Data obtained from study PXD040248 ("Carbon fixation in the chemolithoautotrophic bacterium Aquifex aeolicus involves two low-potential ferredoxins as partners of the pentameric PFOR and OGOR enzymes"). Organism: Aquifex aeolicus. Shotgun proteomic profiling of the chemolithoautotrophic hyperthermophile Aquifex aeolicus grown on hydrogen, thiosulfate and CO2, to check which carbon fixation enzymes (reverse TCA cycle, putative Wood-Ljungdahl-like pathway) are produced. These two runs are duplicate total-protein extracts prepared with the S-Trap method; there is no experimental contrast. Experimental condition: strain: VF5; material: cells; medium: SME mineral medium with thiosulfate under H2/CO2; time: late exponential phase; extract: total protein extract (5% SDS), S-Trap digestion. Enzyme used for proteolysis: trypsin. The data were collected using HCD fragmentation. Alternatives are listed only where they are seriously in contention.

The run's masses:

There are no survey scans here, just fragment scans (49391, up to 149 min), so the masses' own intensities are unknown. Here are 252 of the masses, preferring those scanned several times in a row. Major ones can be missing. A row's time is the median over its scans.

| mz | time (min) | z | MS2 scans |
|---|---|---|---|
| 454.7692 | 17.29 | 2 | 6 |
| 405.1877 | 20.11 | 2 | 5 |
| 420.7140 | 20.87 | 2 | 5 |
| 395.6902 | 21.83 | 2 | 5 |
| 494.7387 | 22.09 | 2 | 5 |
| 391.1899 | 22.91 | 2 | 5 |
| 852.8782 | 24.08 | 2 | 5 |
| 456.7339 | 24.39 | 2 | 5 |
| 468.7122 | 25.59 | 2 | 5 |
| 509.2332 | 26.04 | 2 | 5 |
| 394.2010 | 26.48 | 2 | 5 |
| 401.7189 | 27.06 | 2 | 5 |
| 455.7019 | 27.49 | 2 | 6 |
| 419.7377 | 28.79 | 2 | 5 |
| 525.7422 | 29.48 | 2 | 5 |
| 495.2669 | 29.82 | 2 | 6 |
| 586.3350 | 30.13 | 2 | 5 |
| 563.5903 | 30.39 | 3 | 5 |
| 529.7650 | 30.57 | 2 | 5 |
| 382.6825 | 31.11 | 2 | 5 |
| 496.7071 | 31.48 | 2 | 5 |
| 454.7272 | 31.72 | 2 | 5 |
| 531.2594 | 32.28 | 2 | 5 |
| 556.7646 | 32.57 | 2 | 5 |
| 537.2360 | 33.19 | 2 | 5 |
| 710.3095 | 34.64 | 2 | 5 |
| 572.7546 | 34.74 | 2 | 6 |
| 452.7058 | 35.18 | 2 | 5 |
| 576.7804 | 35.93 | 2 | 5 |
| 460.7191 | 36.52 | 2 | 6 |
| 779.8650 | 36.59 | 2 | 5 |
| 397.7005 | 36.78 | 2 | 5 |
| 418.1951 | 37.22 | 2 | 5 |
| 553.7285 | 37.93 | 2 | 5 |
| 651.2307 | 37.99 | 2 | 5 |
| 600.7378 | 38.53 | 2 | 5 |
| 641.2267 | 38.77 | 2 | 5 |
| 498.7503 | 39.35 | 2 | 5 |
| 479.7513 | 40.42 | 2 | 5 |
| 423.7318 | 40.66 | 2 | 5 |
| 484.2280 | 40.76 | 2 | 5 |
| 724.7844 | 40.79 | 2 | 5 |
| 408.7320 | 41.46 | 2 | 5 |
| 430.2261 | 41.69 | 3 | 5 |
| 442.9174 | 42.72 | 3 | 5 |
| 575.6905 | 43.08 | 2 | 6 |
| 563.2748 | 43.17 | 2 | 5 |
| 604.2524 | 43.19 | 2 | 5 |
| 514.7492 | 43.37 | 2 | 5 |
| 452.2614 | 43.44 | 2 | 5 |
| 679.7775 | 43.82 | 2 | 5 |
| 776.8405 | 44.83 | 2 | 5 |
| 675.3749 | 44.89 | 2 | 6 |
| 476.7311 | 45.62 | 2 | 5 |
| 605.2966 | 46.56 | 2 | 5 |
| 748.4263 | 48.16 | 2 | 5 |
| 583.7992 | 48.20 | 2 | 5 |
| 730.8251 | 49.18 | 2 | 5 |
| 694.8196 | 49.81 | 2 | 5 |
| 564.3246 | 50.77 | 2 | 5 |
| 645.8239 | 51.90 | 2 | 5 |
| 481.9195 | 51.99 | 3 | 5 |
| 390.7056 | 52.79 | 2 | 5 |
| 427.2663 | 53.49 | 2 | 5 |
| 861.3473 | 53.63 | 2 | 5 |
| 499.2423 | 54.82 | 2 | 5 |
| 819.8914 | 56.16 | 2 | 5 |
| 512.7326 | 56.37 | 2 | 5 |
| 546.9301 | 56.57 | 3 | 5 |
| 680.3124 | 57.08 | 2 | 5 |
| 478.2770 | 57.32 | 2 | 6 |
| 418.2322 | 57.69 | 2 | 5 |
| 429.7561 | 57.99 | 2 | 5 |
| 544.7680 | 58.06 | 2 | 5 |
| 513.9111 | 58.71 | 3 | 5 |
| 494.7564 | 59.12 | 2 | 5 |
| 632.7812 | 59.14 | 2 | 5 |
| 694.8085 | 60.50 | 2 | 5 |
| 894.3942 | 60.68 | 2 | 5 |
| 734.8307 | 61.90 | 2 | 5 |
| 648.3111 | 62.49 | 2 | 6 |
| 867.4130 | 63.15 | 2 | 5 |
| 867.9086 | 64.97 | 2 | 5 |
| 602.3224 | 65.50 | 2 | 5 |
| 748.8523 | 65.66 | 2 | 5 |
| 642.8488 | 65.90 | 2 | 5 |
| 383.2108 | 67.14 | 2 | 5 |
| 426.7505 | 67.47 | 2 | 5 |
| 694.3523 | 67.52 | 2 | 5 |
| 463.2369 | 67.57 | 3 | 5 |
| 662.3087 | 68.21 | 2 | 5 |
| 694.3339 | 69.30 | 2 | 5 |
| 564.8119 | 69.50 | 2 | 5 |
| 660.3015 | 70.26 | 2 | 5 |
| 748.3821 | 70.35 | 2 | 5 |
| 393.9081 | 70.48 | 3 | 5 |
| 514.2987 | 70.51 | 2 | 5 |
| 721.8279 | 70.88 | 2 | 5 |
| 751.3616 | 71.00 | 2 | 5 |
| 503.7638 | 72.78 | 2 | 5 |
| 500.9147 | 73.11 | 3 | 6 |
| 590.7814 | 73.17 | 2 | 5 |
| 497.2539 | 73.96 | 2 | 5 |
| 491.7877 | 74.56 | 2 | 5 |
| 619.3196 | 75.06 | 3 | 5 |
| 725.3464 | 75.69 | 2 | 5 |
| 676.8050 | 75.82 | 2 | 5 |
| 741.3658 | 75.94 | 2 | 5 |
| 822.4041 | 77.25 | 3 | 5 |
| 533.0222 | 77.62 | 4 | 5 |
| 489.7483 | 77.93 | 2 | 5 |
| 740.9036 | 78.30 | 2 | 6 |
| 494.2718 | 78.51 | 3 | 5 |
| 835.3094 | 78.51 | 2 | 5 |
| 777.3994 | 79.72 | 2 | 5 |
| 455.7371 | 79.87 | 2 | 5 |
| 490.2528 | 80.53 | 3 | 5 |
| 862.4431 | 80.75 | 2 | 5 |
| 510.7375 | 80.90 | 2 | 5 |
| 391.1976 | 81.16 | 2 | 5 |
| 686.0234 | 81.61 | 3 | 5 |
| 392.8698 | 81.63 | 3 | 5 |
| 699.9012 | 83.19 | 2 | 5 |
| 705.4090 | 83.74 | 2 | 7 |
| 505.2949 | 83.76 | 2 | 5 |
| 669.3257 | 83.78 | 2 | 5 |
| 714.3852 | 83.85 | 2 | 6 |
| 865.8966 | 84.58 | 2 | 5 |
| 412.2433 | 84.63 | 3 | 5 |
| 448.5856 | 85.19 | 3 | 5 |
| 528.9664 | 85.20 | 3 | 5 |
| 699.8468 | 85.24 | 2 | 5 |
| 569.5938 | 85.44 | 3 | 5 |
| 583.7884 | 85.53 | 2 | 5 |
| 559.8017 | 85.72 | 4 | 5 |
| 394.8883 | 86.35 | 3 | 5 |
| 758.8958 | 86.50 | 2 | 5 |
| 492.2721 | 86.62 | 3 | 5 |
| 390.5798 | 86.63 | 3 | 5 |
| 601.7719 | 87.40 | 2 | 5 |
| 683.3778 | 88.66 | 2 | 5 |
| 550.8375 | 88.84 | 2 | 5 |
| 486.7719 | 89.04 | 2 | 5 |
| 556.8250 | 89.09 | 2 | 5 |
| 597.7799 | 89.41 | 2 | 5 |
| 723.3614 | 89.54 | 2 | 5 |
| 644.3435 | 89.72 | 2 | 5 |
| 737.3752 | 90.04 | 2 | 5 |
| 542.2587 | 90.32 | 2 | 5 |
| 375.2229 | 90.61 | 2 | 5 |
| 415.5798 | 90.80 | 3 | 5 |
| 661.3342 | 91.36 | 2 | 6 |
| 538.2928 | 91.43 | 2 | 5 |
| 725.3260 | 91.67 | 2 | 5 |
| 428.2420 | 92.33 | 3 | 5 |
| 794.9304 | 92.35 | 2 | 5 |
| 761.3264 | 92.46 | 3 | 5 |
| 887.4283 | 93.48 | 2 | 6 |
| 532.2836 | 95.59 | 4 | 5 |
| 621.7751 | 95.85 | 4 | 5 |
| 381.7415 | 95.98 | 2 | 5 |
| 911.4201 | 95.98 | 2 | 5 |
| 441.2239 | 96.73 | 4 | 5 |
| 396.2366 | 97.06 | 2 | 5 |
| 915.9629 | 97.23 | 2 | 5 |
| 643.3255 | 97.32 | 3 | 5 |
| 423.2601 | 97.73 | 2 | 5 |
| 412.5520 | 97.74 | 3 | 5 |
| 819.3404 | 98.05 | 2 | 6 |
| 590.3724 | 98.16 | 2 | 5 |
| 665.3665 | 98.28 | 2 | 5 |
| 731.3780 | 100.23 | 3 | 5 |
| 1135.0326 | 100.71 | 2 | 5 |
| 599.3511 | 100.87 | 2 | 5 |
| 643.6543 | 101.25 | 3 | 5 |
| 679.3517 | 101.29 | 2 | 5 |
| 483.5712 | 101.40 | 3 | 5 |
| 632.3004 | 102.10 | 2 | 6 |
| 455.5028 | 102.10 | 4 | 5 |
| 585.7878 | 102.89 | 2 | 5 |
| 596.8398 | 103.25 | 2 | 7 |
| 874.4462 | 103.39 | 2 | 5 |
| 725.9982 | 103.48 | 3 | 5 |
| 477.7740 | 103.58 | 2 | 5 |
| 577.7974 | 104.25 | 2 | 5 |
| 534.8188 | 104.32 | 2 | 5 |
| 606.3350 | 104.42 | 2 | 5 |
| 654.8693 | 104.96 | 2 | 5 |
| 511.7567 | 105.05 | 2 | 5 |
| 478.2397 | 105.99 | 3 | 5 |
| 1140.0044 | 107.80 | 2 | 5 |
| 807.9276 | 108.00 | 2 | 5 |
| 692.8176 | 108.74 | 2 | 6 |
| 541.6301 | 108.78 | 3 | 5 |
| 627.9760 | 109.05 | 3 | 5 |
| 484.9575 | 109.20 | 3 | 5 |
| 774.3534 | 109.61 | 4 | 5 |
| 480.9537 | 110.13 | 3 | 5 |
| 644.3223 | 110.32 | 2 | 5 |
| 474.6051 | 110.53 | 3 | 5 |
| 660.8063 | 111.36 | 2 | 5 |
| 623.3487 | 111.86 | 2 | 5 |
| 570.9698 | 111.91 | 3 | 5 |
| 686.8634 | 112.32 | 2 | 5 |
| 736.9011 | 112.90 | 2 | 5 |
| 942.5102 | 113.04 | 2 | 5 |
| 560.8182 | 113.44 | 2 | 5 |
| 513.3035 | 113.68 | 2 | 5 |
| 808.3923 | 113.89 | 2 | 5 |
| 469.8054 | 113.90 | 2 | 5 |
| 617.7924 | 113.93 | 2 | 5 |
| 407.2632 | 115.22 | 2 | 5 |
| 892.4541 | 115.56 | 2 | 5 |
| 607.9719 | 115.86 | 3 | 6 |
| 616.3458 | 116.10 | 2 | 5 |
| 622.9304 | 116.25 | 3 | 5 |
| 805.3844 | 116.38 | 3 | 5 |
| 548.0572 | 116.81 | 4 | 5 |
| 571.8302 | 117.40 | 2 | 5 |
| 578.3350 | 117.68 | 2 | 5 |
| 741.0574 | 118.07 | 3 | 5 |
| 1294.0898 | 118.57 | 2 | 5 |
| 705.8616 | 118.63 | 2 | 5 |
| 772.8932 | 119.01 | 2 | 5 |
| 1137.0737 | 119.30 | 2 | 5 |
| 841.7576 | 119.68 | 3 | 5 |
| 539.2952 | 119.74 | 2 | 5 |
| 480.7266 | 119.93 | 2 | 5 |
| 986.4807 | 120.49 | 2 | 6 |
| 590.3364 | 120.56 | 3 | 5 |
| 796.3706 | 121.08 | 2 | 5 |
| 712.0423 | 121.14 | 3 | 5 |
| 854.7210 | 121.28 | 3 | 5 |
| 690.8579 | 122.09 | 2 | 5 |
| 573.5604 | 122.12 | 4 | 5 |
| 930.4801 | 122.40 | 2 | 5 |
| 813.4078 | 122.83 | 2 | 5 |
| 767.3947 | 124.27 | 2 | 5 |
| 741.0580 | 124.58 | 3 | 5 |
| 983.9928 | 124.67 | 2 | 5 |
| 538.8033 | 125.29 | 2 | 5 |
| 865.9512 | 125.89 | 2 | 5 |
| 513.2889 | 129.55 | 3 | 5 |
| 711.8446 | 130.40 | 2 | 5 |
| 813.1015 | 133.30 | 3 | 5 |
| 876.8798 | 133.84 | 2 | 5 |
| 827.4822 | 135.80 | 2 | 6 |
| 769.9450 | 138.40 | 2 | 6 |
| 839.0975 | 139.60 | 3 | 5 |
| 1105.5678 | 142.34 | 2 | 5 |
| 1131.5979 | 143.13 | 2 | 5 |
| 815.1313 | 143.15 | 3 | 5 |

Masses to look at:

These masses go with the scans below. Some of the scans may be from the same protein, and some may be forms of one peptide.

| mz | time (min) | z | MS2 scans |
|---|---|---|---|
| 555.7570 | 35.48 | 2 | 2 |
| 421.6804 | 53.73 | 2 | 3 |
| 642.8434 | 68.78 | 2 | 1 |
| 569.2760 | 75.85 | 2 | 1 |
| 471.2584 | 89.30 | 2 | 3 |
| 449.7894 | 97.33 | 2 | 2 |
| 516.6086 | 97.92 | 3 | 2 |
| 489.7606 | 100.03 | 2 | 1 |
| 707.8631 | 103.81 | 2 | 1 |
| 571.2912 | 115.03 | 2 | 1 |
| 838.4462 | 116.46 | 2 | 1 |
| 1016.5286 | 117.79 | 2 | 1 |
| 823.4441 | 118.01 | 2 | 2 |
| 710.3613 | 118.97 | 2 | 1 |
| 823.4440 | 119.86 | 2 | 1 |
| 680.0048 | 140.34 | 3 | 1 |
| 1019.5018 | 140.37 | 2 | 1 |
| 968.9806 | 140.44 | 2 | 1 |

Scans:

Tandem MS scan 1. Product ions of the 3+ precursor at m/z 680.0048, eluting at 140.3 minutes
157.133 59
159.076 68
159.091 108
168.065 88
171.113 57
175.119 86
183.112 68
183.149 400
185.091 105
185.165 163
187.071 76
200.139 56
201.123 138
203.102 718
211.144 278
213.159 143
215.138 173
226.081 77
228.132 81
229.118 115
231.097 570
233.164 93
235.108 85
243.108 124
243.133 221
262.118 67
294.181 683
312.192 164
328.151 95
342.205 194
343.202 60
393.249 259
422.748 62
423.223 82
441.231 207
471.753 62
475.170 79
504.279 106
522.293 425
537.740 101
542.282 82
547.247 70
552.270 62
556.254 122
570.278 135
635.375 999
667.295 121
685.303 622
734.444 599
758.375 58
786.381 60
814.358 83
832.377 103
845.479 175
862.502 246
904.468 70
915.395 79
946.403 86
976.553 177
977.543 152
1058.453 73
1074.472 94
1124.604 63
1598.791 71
Candidate sequences: {"TEPLTEEDFNQVIEVFK": "near certain"}
From: Uncharacterized protein aq_1356 (aq_1356, O67369)
Peaks accounted for: 183.149 internal-PL-CO, 185.165 internal-VI-CO, 200.139 internal-QV-CO, 201.123 internal-EV-CO, 203.102 a2, 211.144 internal-PL, 213.159 internal-VI, 215.138 internal-LT, 228.132 internal-QV, 229.118 internal-EV, 231.097 b2, 243.108 internal-NQ, 243.133 internal-IE, 262.118 internal-FN, 294.181 y2, 312.192 internal-PLT, 328.151 b3, 342.205 internal-VIE, 393.249 y3, 422.748 y7-H2O²⁺, 423.223 b4-H2O, 441.231 b4, 475.170 internal-TEED, 504.279 y4-H2O, 522.293 y4, 542.282 b5, 570.278 internal-PLTEE, 635.375 y5, 685.303 internal-PLTEED, 734.444 y6, 845.479 y7-NH3, 862.502 y7, 915.395 b8, 976.553 y8

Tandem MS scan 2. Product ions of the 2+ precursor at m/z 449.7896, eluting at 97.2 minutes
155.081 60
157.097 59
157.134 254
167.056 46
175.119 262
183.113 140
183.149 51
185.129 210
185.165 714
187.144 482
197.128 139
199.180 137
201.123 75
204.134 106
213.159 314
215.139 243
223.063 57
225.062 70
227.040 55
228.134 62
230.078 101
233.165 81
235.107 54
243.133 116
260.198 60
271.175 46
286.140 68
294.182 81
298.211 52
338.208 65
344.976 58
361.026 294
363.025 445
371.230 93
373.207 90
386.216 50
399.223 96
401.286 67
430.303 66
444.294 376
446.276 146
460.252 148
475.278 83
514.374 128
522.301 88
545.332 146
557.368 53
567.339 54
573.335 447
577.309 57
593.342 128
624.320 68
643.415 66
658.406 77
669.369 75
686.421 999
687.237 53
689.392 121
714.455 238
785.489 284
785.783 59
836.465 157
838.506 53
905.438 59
Candidate sequences: {"LAAEILLR": "near certain"}
From: Uncharacterized protein aq_1680 (aq_1680, O67591)
Peaks accounted for: 157.134 a2, 175.119 y1, 185.129 b2, 271.175 y2-NH3, 401.286 y3, 514.374 y4, 643.415 y5, 714.455 y6, 785.489 y7

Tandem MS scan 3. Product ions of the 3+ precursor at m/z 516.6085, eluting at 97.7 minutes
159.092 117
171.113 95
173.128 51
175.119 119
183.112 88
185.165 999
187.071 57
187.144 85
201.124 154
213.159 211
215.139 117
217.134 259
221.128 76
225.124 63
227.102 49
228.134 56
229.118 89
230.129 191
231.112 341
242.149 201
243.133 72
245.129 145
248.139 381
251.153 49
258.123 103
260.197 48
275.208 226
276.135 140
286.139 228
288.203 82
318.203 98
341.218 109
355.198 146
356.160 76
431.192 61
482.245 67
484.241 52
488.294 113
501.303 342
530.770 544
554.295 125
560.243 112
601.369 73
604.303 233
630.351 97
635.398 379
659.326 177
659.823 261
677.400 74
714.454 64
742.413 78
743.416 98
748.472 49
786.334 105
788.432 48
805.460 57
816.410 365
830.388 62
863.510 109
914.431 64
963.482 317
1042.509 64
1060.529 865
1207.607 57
Candidate sequences: {"VIQFPFGEEPEKK": "near certain"}
From: Uncharacterized protein aq_1356 (aq_1356, O67369)
Peaks accounted for: 185.165 a2, 187.071 internal-GE, 213.159 b2, 217.134 internal-FP-CO, 227.102 internal-EP, 242.149 y4-H2O²⁺, 245.129 internal-FP, 248.139 internal-QF-CO, 251.153 y4²⁺, 275.208 y2, 276.135 internal-QF, 341.218 b3, 355.198 internal-PEK, 431.192 internal-PFGE, 482.245 y8²⁺, 484.241 internal-EPEK, 488.294 b4, 501.303 y4, 530.770 y9²⁺, 604.303 y10²⁺, 630.351 y5, 659.326 y11-H2O²⁺, 659.823 y11-NH3²⁺, 816.410 y7, 963.482 y8, 1042.509 y9-H2O, 1060.529 y9, 1207.607 y10

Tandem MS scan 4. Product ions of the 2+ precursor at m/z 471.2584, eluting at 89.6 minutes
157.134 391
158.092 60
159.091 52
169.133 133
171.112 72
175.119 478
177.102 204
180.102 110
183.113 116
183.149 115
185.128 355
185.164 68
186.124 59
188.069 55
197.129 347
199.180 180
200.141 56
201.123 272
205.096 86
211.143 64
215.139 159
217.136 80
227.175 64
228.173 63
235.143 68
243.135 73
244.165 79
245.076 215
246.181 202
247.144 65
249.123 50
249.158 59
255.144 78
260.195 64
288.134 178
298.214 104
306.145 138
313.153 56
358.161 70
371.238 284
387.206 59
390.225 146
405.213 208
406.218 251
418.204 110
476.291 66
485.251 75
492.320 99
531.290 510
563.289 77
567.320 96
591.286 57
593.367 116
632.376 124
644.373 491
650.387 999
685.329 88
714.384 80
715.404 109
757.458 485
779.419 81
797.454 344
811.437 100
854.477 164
Candidate sequences: {"SGFGTFVVK": "near certain"}
From: DNA-binding protein HU (hup, O67461)
Peaks accounted for: 228.173 y2-H2O, 246.181 y2, 288.134 internal-FGT-H2O, 306.145 internal-FGT, 390.225 y7-H2O²⁺, 405.213 internal-GTFV, 492.320 y4, 593.367 y5, 632.376 y6-H2O, 650.387 y6, 797.454 y7, 854.477 y8

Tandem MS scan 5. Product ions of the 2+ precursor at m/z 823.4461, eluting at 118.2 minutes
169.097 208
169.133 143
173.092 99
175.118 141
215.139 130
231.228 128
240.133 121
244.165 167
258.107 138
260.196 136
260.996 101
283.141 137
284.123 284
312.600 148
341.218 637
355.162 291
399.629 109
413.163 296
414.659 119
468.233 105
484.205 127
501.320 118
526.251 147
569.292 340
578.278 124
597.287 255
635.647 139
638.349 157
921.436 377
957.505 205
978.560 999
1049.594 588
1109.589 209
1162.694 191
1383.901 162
Candidate sequences: {"APADEIAPAIENLPPK": "near certain"}
From: Uncharacterized protein aq_1680 (aq_1680, O67591)
Peaks accounted for: 169.097 b2, 240.133 b3, 244.165 y2, 284.123 internal-PAD, 341.218 y3, 355.162 b4, 413.163 internal-PADE, 484.205 b5, 526.251 internal-PADEI, 569.292 a6, 597.287 b6, 638.349 internal-PAIENL, 978.560 y9, 1049.594 y10, 1162.694 y11

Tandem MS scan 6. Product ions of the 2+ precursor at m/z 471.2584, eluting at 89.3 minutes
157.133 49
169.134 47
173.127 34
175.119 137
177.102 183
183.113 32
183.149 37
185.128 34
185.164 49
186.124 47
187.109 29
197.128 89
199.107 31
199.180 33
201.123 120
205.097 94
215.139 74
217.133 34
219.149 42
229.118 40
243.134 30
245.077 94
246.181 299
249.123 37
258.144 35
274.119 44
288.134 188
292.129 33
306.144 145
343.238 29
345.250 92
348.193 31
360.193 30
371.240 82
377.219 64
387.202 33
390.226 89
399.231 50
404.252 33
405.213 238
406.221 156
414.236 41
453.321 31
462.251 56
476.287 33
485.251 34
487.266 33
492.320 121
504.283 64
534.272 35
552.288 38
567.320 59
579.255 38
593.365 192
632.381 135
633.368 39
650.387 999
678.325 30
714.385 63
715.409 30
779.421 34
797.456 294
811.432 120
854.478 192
Same precursor as scan 4 and at about the same time. Recurring here: scan 4's y2, y4, y5, y6, y7 and y8.
Candidate sequences: {"SGFGTFVVK": "near certain"}
From: DNA-binding protein HU (hup, O67461)
Peaks accounted for: 177.102 internal-GF-CO, 205.097 internal-GF, 246.181 y2, 249.123 internal-TF, 274.119 b3-H2O, 288.134 internal-FGT-H2O, 292.129 b3, 306.144 internal-FGT, 345.250 y3, 348.193 internal-TFV, 390.226 y7-H2O²⁺, 399.231 y7²⁺, 405.213 internal-GTFV, 462.251 p-H2O²⁺, 492.320 y4, 579.255 b6-H2O, 593.365 y5, 632.381 y6-H2O, 650.387 y6, 678.325 b7-H2O, 797.456 y7, 854.478 y8

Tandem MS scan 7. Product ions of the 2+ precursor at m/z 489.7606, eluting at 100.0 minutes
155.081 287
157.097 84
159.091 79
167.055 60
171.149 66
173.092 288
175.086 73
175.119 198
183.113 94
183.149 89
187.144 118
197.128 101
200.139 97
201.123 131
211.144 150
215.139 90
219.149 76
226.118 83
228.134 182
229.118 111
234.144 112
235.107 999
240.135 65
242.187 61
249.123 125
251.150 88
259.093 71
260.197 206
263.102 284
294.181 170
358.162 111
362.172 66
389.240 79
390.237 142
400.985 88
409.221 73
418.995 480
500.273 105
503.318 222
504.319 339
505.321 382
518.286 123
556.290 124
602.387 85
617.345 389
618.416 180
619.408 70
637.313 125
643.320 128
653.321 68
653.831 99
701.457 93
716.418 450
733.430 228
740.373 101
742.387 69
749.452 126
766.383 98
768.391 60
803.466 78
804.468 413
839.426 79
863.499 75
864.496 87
Candidate sequences: {"DFVVEELK": "near certain"}
From: Deoxyribose-phosphate aldolase (deoC, O66540)
Peaks accounted for: 235.107 a2, 242.187 y2-H2O, 260.197 y2, 263.102 b2, 358.162 internal-VEE, 362.172 b3, 389.240 y3, 500.273 y4-H2O, 518.286 y4, 617.345 y5, 716.418 y6, 863.499 y7

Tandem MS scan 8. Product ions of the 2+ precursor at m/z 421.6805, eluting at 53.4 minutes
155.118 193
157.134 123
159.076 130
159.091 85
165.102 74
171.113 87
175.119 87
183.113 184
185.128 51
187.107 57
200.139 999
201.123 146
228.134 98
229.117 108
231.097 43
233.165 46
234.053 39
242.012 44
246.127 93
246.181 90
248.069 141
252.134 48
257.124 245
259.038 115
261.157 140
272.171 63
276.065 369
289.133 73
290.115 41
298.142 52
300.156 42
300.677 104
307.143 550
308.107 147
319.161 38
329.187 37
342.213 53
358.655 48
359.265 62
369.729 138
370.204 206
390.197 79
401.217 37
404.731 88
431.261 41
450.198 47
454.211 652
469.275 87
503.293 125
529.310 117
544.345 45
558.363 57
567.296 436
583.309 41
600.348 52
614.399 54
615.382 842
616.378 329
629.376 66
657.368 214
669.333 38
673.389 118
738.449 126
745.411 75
Candidate sequences: no reliable match

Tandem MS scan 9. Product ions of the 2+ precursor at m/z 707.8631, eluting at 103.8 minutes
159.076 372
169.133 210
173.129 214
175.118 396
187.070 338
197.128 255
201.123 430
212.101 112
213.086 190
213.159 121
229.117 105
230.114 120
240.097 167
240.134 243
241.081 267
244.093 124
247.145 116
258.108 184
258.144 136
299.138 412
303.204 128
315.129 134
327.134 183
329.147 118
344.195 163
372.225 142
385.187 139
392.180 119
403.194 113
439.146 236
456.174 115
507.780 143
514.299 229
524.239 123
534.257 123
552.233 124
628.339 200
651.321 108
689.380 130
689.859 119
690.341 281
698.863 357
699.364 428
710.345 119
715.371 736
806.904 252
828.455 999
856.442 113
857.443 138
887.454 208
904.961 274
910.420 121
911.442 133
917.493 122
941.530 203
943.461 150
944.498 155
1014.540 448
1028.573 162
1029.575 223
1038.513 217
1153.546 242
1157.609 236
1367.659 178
Candidate sequences: {"QEESILSNPLER": "near certain"}
From: Uncharacterized protein aq_1347 (aq_1347, O67362)
Peaks accounted for: 175.118 y1, 230.114 a2, 240.097 b2-H2O, 241.081 b2-NH3, 258.108 b2, 456.174 b4-H2O, 514.299 y4, 628.339 y5, 715.371 y6, 828.455 y7, 941.530 y8, 1028.573 y9, 1157.609 y10

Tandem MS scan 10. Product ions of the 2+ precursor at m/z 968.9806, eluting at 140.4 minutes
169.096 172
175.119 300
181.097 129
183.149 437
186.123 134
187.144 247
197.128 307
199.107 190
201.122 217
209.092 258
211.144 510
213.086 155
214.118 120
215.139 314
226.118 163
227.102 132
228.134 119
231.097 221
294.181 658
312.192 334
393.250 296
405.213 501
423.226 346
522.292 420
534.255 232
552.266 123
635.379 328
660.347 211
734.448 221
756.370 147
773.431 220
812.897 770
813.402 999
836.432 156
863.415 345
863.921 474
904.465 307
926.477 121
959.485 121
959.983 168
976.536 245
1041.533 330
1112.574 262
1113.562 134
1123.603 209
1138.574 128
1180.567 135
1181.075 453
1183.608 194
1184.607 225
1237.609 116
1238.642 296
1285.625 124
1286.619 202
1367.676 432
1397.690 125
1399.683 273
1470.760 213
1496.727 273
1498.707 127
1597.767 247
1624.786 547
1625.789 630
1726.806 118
Relative to scan 1, this peptide measures about 101.05 Da lighter. The peaks in common include scan 1's y2, y3, y4, y5, y6 and y8. Moved by the same mass: that scan's b3 to 227.102 (b2 here).
Candidate sequences: {"EPLTEEDFNQVIEVFK": "near certain"}
From: Uncharacterized protein aq_1356 (aq_1356, O67369)
Peaks accounted for: 199.107 a2, 209.092 b2-H2O, 227.102 b2, 294.181 y2, 312.192 a3, 393.250 y3, 423.226 b4-H2O, 522.292 y4, 552.266 b5-H2O, 635.379 y5, 734.448 y6, 904.465 y15²⁺, 959.983 p-H2O²⁺, 976.536 y8, 1123.603 y9, 1238.642 y10, 1367.676 y11, 1496.727 y12, 1597.767 y13, 1625.789 b14-H2O

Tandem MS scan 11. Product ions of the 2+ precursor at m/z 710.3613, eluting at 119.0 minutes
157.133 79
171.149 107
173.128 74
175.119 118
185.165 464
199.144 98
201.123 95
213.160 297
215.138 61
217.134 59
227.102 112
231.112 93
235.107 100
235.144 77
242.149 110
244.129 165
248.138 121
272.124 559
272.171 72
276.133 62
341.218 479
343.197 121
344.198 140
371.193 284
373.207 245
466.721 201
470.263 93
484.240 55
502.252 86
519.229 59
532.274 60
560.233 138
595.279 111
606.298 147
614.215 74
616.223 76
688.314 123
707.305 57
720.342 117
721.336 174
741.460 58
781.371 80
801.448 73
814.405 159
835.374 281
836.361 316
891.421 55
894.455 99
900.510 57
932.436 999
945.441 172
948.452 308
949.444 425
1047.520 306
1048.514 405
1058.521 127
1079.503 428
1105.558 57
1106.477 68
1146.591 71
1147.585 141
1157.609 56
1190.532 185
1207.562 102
Against scan 3, this peptide measures about 128.10 Da lighter. The peaks in common include that scan's b2 and b3. Moved by the same mass, divided by the ion's charge: that scan's y4 to 373.207 (y3 here), y5 to 502.252 (y4 here), y7 to 688.314 (y6 here), y9 to 932.436 (y8 here), y9²⁺ to 466.721 (y8²⁺ here).
Candidate sequences: {"VIQFPFGEEPEK": "near certain"}
From: Uncharacterized protein aq_1356 (aq_1356, O67369)
Peaks accounted for: 185.165 a2, 213.160 b2, 227.102 internal-EP, 242.149 internal-IQ, 248.138 internal-QF-CO, 276.133 internal-QF, 341.218 b3, 373.207 y3, 466.721 y8²⁺, 484.240 y4-H2O, 502.252 y4, 560.233 internal-PFGEE, 595.279 y10-H2O²⁺, 688.314 y6, 932.436 y8, 1047.520 b9, 1079.503 y9, 1190.532 y10-NH3, 1207.562 y10

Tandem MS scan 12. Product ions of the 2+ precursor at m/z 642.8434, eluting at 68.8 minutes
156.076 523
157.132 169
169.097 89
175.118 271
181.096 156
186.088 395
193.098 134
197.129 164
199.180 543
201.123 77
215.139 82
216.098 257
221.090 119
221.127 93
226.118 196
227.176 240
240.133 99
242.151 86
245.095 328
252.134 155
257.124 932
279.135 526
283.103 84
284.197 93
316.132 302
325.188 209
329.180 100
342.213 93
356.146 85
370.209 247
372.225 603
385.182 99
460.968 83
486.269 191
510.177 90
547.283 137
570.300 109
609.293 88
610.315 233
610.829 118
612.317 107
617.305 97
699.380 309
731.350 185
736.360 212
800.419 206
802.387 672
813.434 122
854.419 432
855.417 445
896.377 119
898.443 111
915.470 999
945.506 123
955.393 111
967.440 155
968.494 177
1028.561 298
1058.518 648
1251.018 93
Candidate sequences: {"AGQILANMNPQK": "very likely"}
From: Uncharacterized protein aq_1680 (aq_1680, O67591)
Peaks accounted for: 257.124 b3, 342.213 a4, 370.209 b4, 372.225 y3, 486.269 y4, 570.300 y10-NH3²⁺, 617.305 y5, 731.350 y6, 802.387 y7, 898.443 y8-NH3, 915.470 y8, 1028.561 y9

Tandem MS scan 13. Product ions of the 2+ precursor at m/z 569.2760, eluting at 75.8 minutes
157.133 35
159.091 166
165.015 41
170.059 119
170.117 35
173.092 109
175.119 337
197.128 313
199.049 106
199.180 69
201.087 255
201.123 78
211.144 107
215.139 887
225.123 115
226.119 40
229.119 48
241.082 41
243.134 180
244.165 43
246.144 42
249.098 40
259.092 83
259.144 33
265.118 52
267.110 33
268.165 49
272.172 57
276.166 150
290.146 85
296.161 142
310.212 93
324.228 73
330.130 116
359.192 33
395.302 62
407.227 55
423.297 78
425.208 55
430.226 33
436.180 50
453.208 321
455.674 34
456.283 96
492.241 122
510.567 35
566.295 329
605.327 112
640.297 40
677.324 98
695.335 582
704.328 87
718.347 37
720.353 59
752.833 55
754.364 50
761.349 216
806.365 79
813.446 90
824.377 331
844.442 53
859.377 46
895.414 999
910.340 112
Candidate sequences: {"EIAEEIYDR": "near certain"}
From: DNA-binding protein HU (hup, O67461)
Peaks accounted for: 173.092 internal-AE-CO, 175.119 y1, 201.087 internal-AE, 215.139 a2, 225.123 b2-H2O, 241.082 internal-EE-H2O, 243.134 b2, 259.092 internal-EE, 290.146 y2, 296.161 b3-H2O, 330.130 internal-AEE, 436.180 y3-NH3, 453.208 y3, 566.295 y4, 677.324 y5-H2O, 695.335 y5, 806.365 y6-H2O, 824.377 y6, 895.414 y7

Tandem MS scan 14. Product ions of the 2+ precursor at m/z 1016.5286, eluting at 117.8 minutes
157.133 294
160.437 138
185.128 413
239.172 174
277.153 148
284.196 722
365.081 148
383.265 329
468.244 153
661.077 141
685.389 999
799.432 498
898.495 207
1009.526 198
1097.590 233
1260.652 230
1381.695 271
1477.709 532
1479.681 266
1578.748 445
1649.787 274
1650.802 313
Candidate sequences: {"AIVVATGC(cam)YAQVNPQELAK": "near certain"}
From: Threonylcarbamoyladenosine tRNA methylthiotransferase MtaB (mtaB, O66772)
Peaks accounted for: 157.133 a2, 185.128 b2, 284.196 b3, 383.265 b4, 468.244 internal-PQEL, 685.389 y6, 799.432 y7, 898.495 y8, 1009.526 y9-NH3, 1097.590 y10, 1260.652 y11, 1477.709 y13, 1578.748 y14, 1649.787 y15, 1650.802 y15 M+1

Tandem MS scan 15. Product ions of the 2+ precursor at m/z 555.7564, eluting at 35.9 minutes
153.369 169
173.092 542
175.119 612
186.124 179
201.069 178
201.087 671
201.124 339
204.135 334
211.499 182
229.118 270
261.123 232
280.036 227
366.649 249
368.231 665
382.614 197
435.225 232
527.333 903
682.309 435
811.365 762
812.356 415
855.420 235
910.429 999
Candidate sequences: no peptide assigned

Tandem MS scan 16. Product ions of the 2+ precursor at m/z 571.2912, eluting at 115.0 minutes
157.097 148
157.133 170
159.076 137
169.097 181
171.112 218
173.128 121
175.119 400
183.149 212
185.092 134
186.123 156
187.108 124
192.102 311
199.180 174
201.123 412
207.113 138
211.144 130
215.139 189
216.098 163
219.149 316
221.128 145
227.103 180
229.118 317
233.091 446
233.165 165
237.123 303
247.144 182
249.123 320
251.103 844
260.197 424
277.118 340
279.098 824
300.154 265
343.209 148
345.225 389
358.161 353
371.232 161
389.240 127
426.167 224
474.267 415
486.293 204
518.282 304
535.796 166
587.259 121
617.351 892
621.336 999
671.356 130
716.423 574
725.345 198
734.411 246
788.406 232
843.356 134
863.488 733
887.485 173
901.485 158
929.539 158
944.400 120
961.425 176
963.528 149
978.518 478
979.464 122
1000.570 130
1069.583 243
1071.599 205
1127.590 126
Against scan 7, this peptide measures about 163.06 Da heavier. The peaks in common include that scan's y2, y3, y4, y5, y6 and y7. Shifted by that mass: scan 7's b2 to 426.167 (b3 here).
Candidate sequences: {"YDFVVEELK": "near certain"}
From: Deoxyribose-phosphate aldolase (deoC, O66540)
Peaks accounted for: 251.103 a2, 260.197 y2, 279.098 b2, 358.161 internal-VEE, 371.232 y3-H2O, 389.240 y3, 426.167 b3, 518.282 y4, 617.351 y5, 716.423 y6, 863.488 y7, 978.518 y8

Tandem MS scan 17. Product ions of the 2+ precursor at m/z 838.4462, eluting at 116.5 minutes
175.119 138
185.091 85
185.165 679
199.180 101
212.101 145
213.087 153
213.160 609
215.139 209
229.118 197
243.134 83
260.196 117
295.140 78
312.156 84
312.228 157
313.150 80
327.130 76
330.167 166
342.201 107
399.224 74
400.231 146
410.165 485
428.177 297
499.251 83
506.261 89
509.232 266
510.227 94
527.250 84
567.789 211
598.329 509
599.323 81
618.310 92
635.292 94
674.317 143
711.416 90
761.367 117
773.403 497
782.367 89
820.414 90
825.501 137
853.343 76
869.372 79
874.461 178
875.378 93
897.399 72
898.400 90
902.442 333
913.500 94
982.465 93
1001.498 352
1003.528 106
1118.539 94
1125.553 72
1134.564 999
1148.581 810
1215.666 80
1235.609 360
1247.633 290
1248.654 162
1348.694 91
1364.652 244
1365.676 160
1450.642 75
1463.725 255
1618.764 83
Candidate sequences: {"VIVETPYLNEEEIK": "near certain"}
From: Deoxyribose-phosphate aldolase (deoC, O66540)
Peaks accounted for: 185.165 a2, 213.160 b2, 260.196 y2, 312.156 internal-VET-H2O, 312.228 b3, 330.167 internal-VET, 342.201 internal-IVE, 567.789 y9²⁺, 618.310 y10²⁺, 674.317 y11-NH3²⁺, 761.367 y6, 874.461 y7, 1134.564 y9, 1235.609 y10, 1364.652 y11, 1463.725 y12
Probably co-isolated: DPNTVFVEGPEETLK [z=2] - 213.087 b2, 327.130 b3, 428.177 b4, 773.403 y7, 902.442 y8, 1148.581 y10, 1348.694 y12

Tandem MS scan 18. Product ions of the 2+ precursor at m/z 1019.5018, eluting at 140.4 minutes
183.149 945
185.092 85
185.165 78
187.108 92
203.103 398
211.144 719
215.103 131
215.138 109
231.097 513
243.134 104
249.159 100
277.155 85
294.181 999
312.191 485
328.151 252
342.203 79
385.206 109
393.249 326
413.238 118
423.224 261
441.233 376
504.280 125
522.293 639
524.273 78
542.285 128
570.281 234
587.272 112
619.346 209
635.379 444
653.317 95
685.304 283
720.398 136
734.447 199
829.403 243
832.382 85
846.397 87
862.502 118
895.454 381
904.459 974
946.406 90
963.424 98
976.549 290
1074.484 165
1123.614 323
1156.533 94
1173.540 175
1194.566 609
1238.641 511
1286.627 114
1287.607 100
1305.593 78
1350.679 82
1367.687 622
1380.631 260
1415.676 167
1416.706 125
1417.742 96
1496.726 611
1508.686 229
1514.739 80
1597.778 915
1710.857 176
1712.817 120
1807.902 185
The same neutral mass as scan 1, at another charge and at about the same time. Recurring here: scan 1's b5, y2, y3, y4, y5, y6, y7 and y8.
Candidate sequences: {"TEPLTEEDFNQVIEVFK": "near certain"}
From: Uncharacterized protein aq_1356 (aq_1356, O67369)
Peaks accounted for: 183.149 internal-PL-CO, 203.103 a2, 211.144 internal-PL, 215.138 internal-LT, 231.097 b2, 243.134 internal-IE, 277.155 y2-NH3, 294.181 y2, 312.191 internal-PLT, 328.151 b3, 342.203 internal-VIE, 393.249 y3, 413.238 a4, 423.224 b4-H2O, 441.233 b4, 504.280 y4-H2O, 522.293 y4, 524.273 b5-H2O, 542.285 b5, 635.379 y5, 653.317 b6-H2O, 685.304 internal-PLTEED, 734.447 y6, 862.502 y7, 895.454 y15-H2O²⁺, 904.459 y15²⁺, 976.549 y8, 1123.614 y9, 1238.641 y10, 1367.687 y11, 1496.726 y12, 1597.778 y13, 1710.857 y14, 1807.902 y15

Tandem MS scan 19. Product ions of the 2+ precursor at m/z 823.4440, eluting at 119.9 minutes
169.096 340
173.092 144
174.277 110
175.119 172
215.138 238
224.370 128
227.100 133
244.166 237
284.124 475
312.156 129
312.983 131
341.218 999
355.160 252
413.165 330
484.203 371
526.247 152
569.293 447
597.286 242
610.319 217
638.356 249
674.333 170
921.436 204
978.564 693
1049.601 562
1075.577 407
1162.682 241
The same precursor as scan 5, but 2 min later. Recurring here: that scan's b4, b5, b6, y2, y3, y9, y10 and y11.
Candidate sequences: {"APADEIAPAIENLPPK": "very likely"}
From: Uncharacterized protein aq_1680 (aq_1680, O67591)
Peaks accounted for: 169.096 b2, 244.166 y2, 284.124 internal-PAD, 341.218 y3, 355.160 b4, 413.165 internal-PADE, 484.203 b5, 526.247 internal-PADEI, 569.293 a6, 597.286 b6, 978.564 y9, 1049.601 y10, 1162.682 y11

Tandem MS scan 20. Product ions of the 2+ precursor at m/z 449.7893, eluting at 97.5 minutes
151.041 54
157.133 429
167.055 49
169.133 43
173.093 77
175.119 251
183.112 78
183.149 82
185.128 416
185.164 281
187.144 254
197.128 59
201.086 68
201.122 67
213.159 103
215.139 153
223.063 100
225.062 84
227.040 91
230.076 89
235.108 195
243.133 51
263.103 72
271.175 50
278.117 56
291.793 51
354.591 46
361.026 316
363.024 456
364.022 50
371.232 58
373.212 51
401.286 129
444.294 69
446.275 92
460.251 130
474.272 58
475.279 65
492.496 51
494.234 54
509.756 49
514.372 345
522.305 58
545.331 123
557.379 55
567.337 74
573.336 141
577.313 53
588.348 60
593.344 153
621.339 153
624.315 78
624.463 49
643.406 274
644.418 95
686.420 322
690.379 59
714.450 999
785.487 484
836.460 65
The same precursor as scan 2 and at about the same time. Shared peaks include scan 2's b2, y1, y3, y4, y5, y6 and y7.
Candidate sequences: {"LAAEILLR": "near certain"}
From: Uncharacterized protein aq_1680 (aq_1680, O67591)
Peaks accounted for: 157.133 a2, 175.119 y1, 185.128 b2, 271.175 y2-NH3, 401.286 y3, 514.372 y4, 643.406 y5, 714.450 y6, 785.487 y7

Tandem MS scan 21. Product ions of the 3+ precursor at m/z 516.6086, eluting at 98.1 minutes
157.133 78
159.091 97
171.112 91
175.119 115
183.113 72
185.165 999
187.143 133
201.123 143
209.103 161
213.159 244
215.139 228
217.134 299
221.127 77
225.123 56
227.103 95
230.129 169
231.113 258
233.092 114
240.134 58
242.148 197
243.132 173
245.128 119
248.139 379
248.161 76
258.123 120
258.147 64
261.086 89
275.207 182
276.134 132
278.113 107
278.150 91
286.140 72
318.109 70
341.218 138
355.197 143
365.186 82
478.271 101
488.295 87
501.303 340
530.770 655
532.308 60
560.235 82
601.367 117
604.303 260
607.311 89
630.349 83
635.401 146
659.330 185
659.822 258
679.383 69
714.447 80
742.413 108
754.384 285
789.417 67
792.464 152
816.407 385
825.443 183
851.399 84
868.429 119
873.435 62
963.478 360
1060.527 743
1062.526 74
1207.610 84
The same precursor as scan 3 and at about the same time. Shared peaks include scan 3's y4, y5, y7, y8, y9, y9²⁺, y10 and y10²⁺.
Candidate sequences: {"VIQFPFGEEPEKK": "near certain"}
From: Uncharacterized protein aq_1356 (aq_1356, O67369)
Peaks accounted for: 185.165 a2, 213.159 b2, 217.134 internal-FP-CO, 227.103 internal-EP, 240.134 internal-EK-H2O, 242.148 y4-H2O²⁺, 245.128 internal-FP, 248.139 internal-QF-CO, 258.147 internal-EK, 275.207 y2, 276.134 internal-QF, 341.218 b3, 355.197 internal-PEK, 501.303 y4, 530.770 y9²⁺, 560.235 internal-PFGEE, 604.303 y10²⁺, 630.349 y5, 659.330 y11-H2O²⁺, 659.822 y11-NH3²⁺, 816.407 y7, 963.478 y8, 1060.527 y9, 1207.610 y10

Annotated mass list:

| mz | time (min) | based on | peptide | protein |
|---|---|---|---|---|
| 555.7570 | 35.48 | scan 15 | no label | - |
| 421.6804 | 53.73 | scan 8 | no label | - |
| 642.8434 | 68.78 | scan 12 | AGQILANMNPQK | aq_1680 |
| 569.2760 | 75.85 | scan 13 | EIAEEIYDR | hup |
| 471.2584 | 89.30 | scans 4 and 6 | SGFGTFVVK | hup |
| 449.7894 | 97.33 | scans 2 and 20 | LAAEILLR | aq_1680 |
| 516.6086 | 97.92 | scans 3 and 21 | VIQFPFGEEPEKK | aq_1356 |
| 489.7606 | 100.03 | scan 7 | DFVVEELK | deoC |
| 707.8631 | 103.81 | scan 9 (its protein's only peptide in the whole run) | QEESILSNPLER | aq_1347 (rests on one peptide) |
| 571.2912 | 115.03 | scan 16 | YDFVVEELK | deoC |
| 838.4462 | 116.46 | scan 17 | VIVETPYLNEEEIK | deoC |
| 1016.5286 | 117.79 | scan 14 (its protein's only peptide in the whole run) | AIVVATGC(cam)YAQVNPQELAK | mtaB (rests on one peptide) |
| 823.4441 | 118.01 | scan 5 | APADEIAPAIENLPPK | aq_1680 |
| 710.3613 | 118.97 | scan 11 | VIQFPFGEEPEK | aq_1356 |
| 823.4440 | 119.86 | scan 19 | APADEIAPAIENLPPK | aq_1680 |
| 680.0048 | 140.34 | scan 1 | TEPLTEEDFNQVIEVFK | aq_1356 |
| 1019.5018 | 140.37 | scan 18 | TEPLTEEDFNQVIEVFK | aq_1356 |
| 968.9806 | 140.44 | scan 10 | EPLTEEDFNQVIEVFK | aq_1356 |

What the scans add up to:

- Scans 1, 3, 10, 11, 18 and 21: 4 peptides of Uncharacterized protein aq_1356 (aq_1356, O67369). These scans cover residues 4-16 and 23-39 of its 144 residues.
- Scans 2, 5, 12, 19 and 20: 3 peptides of Uncharacterized protein aq_1680 (aq_1680, O67591). These scans cover residues 205-228 and 234-245 of its 265 residues.
- Scans 4, 6 and 13: 2 peptides of DNA-binding protein HU (hup, O67461). These scans cover residues 5-13 and 51-59 of its 94 residues.
- Scans 7, 16 and 17: 3 peptides of Deoxyribose-phosphate aldolase (deoC, O66540). These scans cover residues 101-109 and 122-135 of its 219 residues.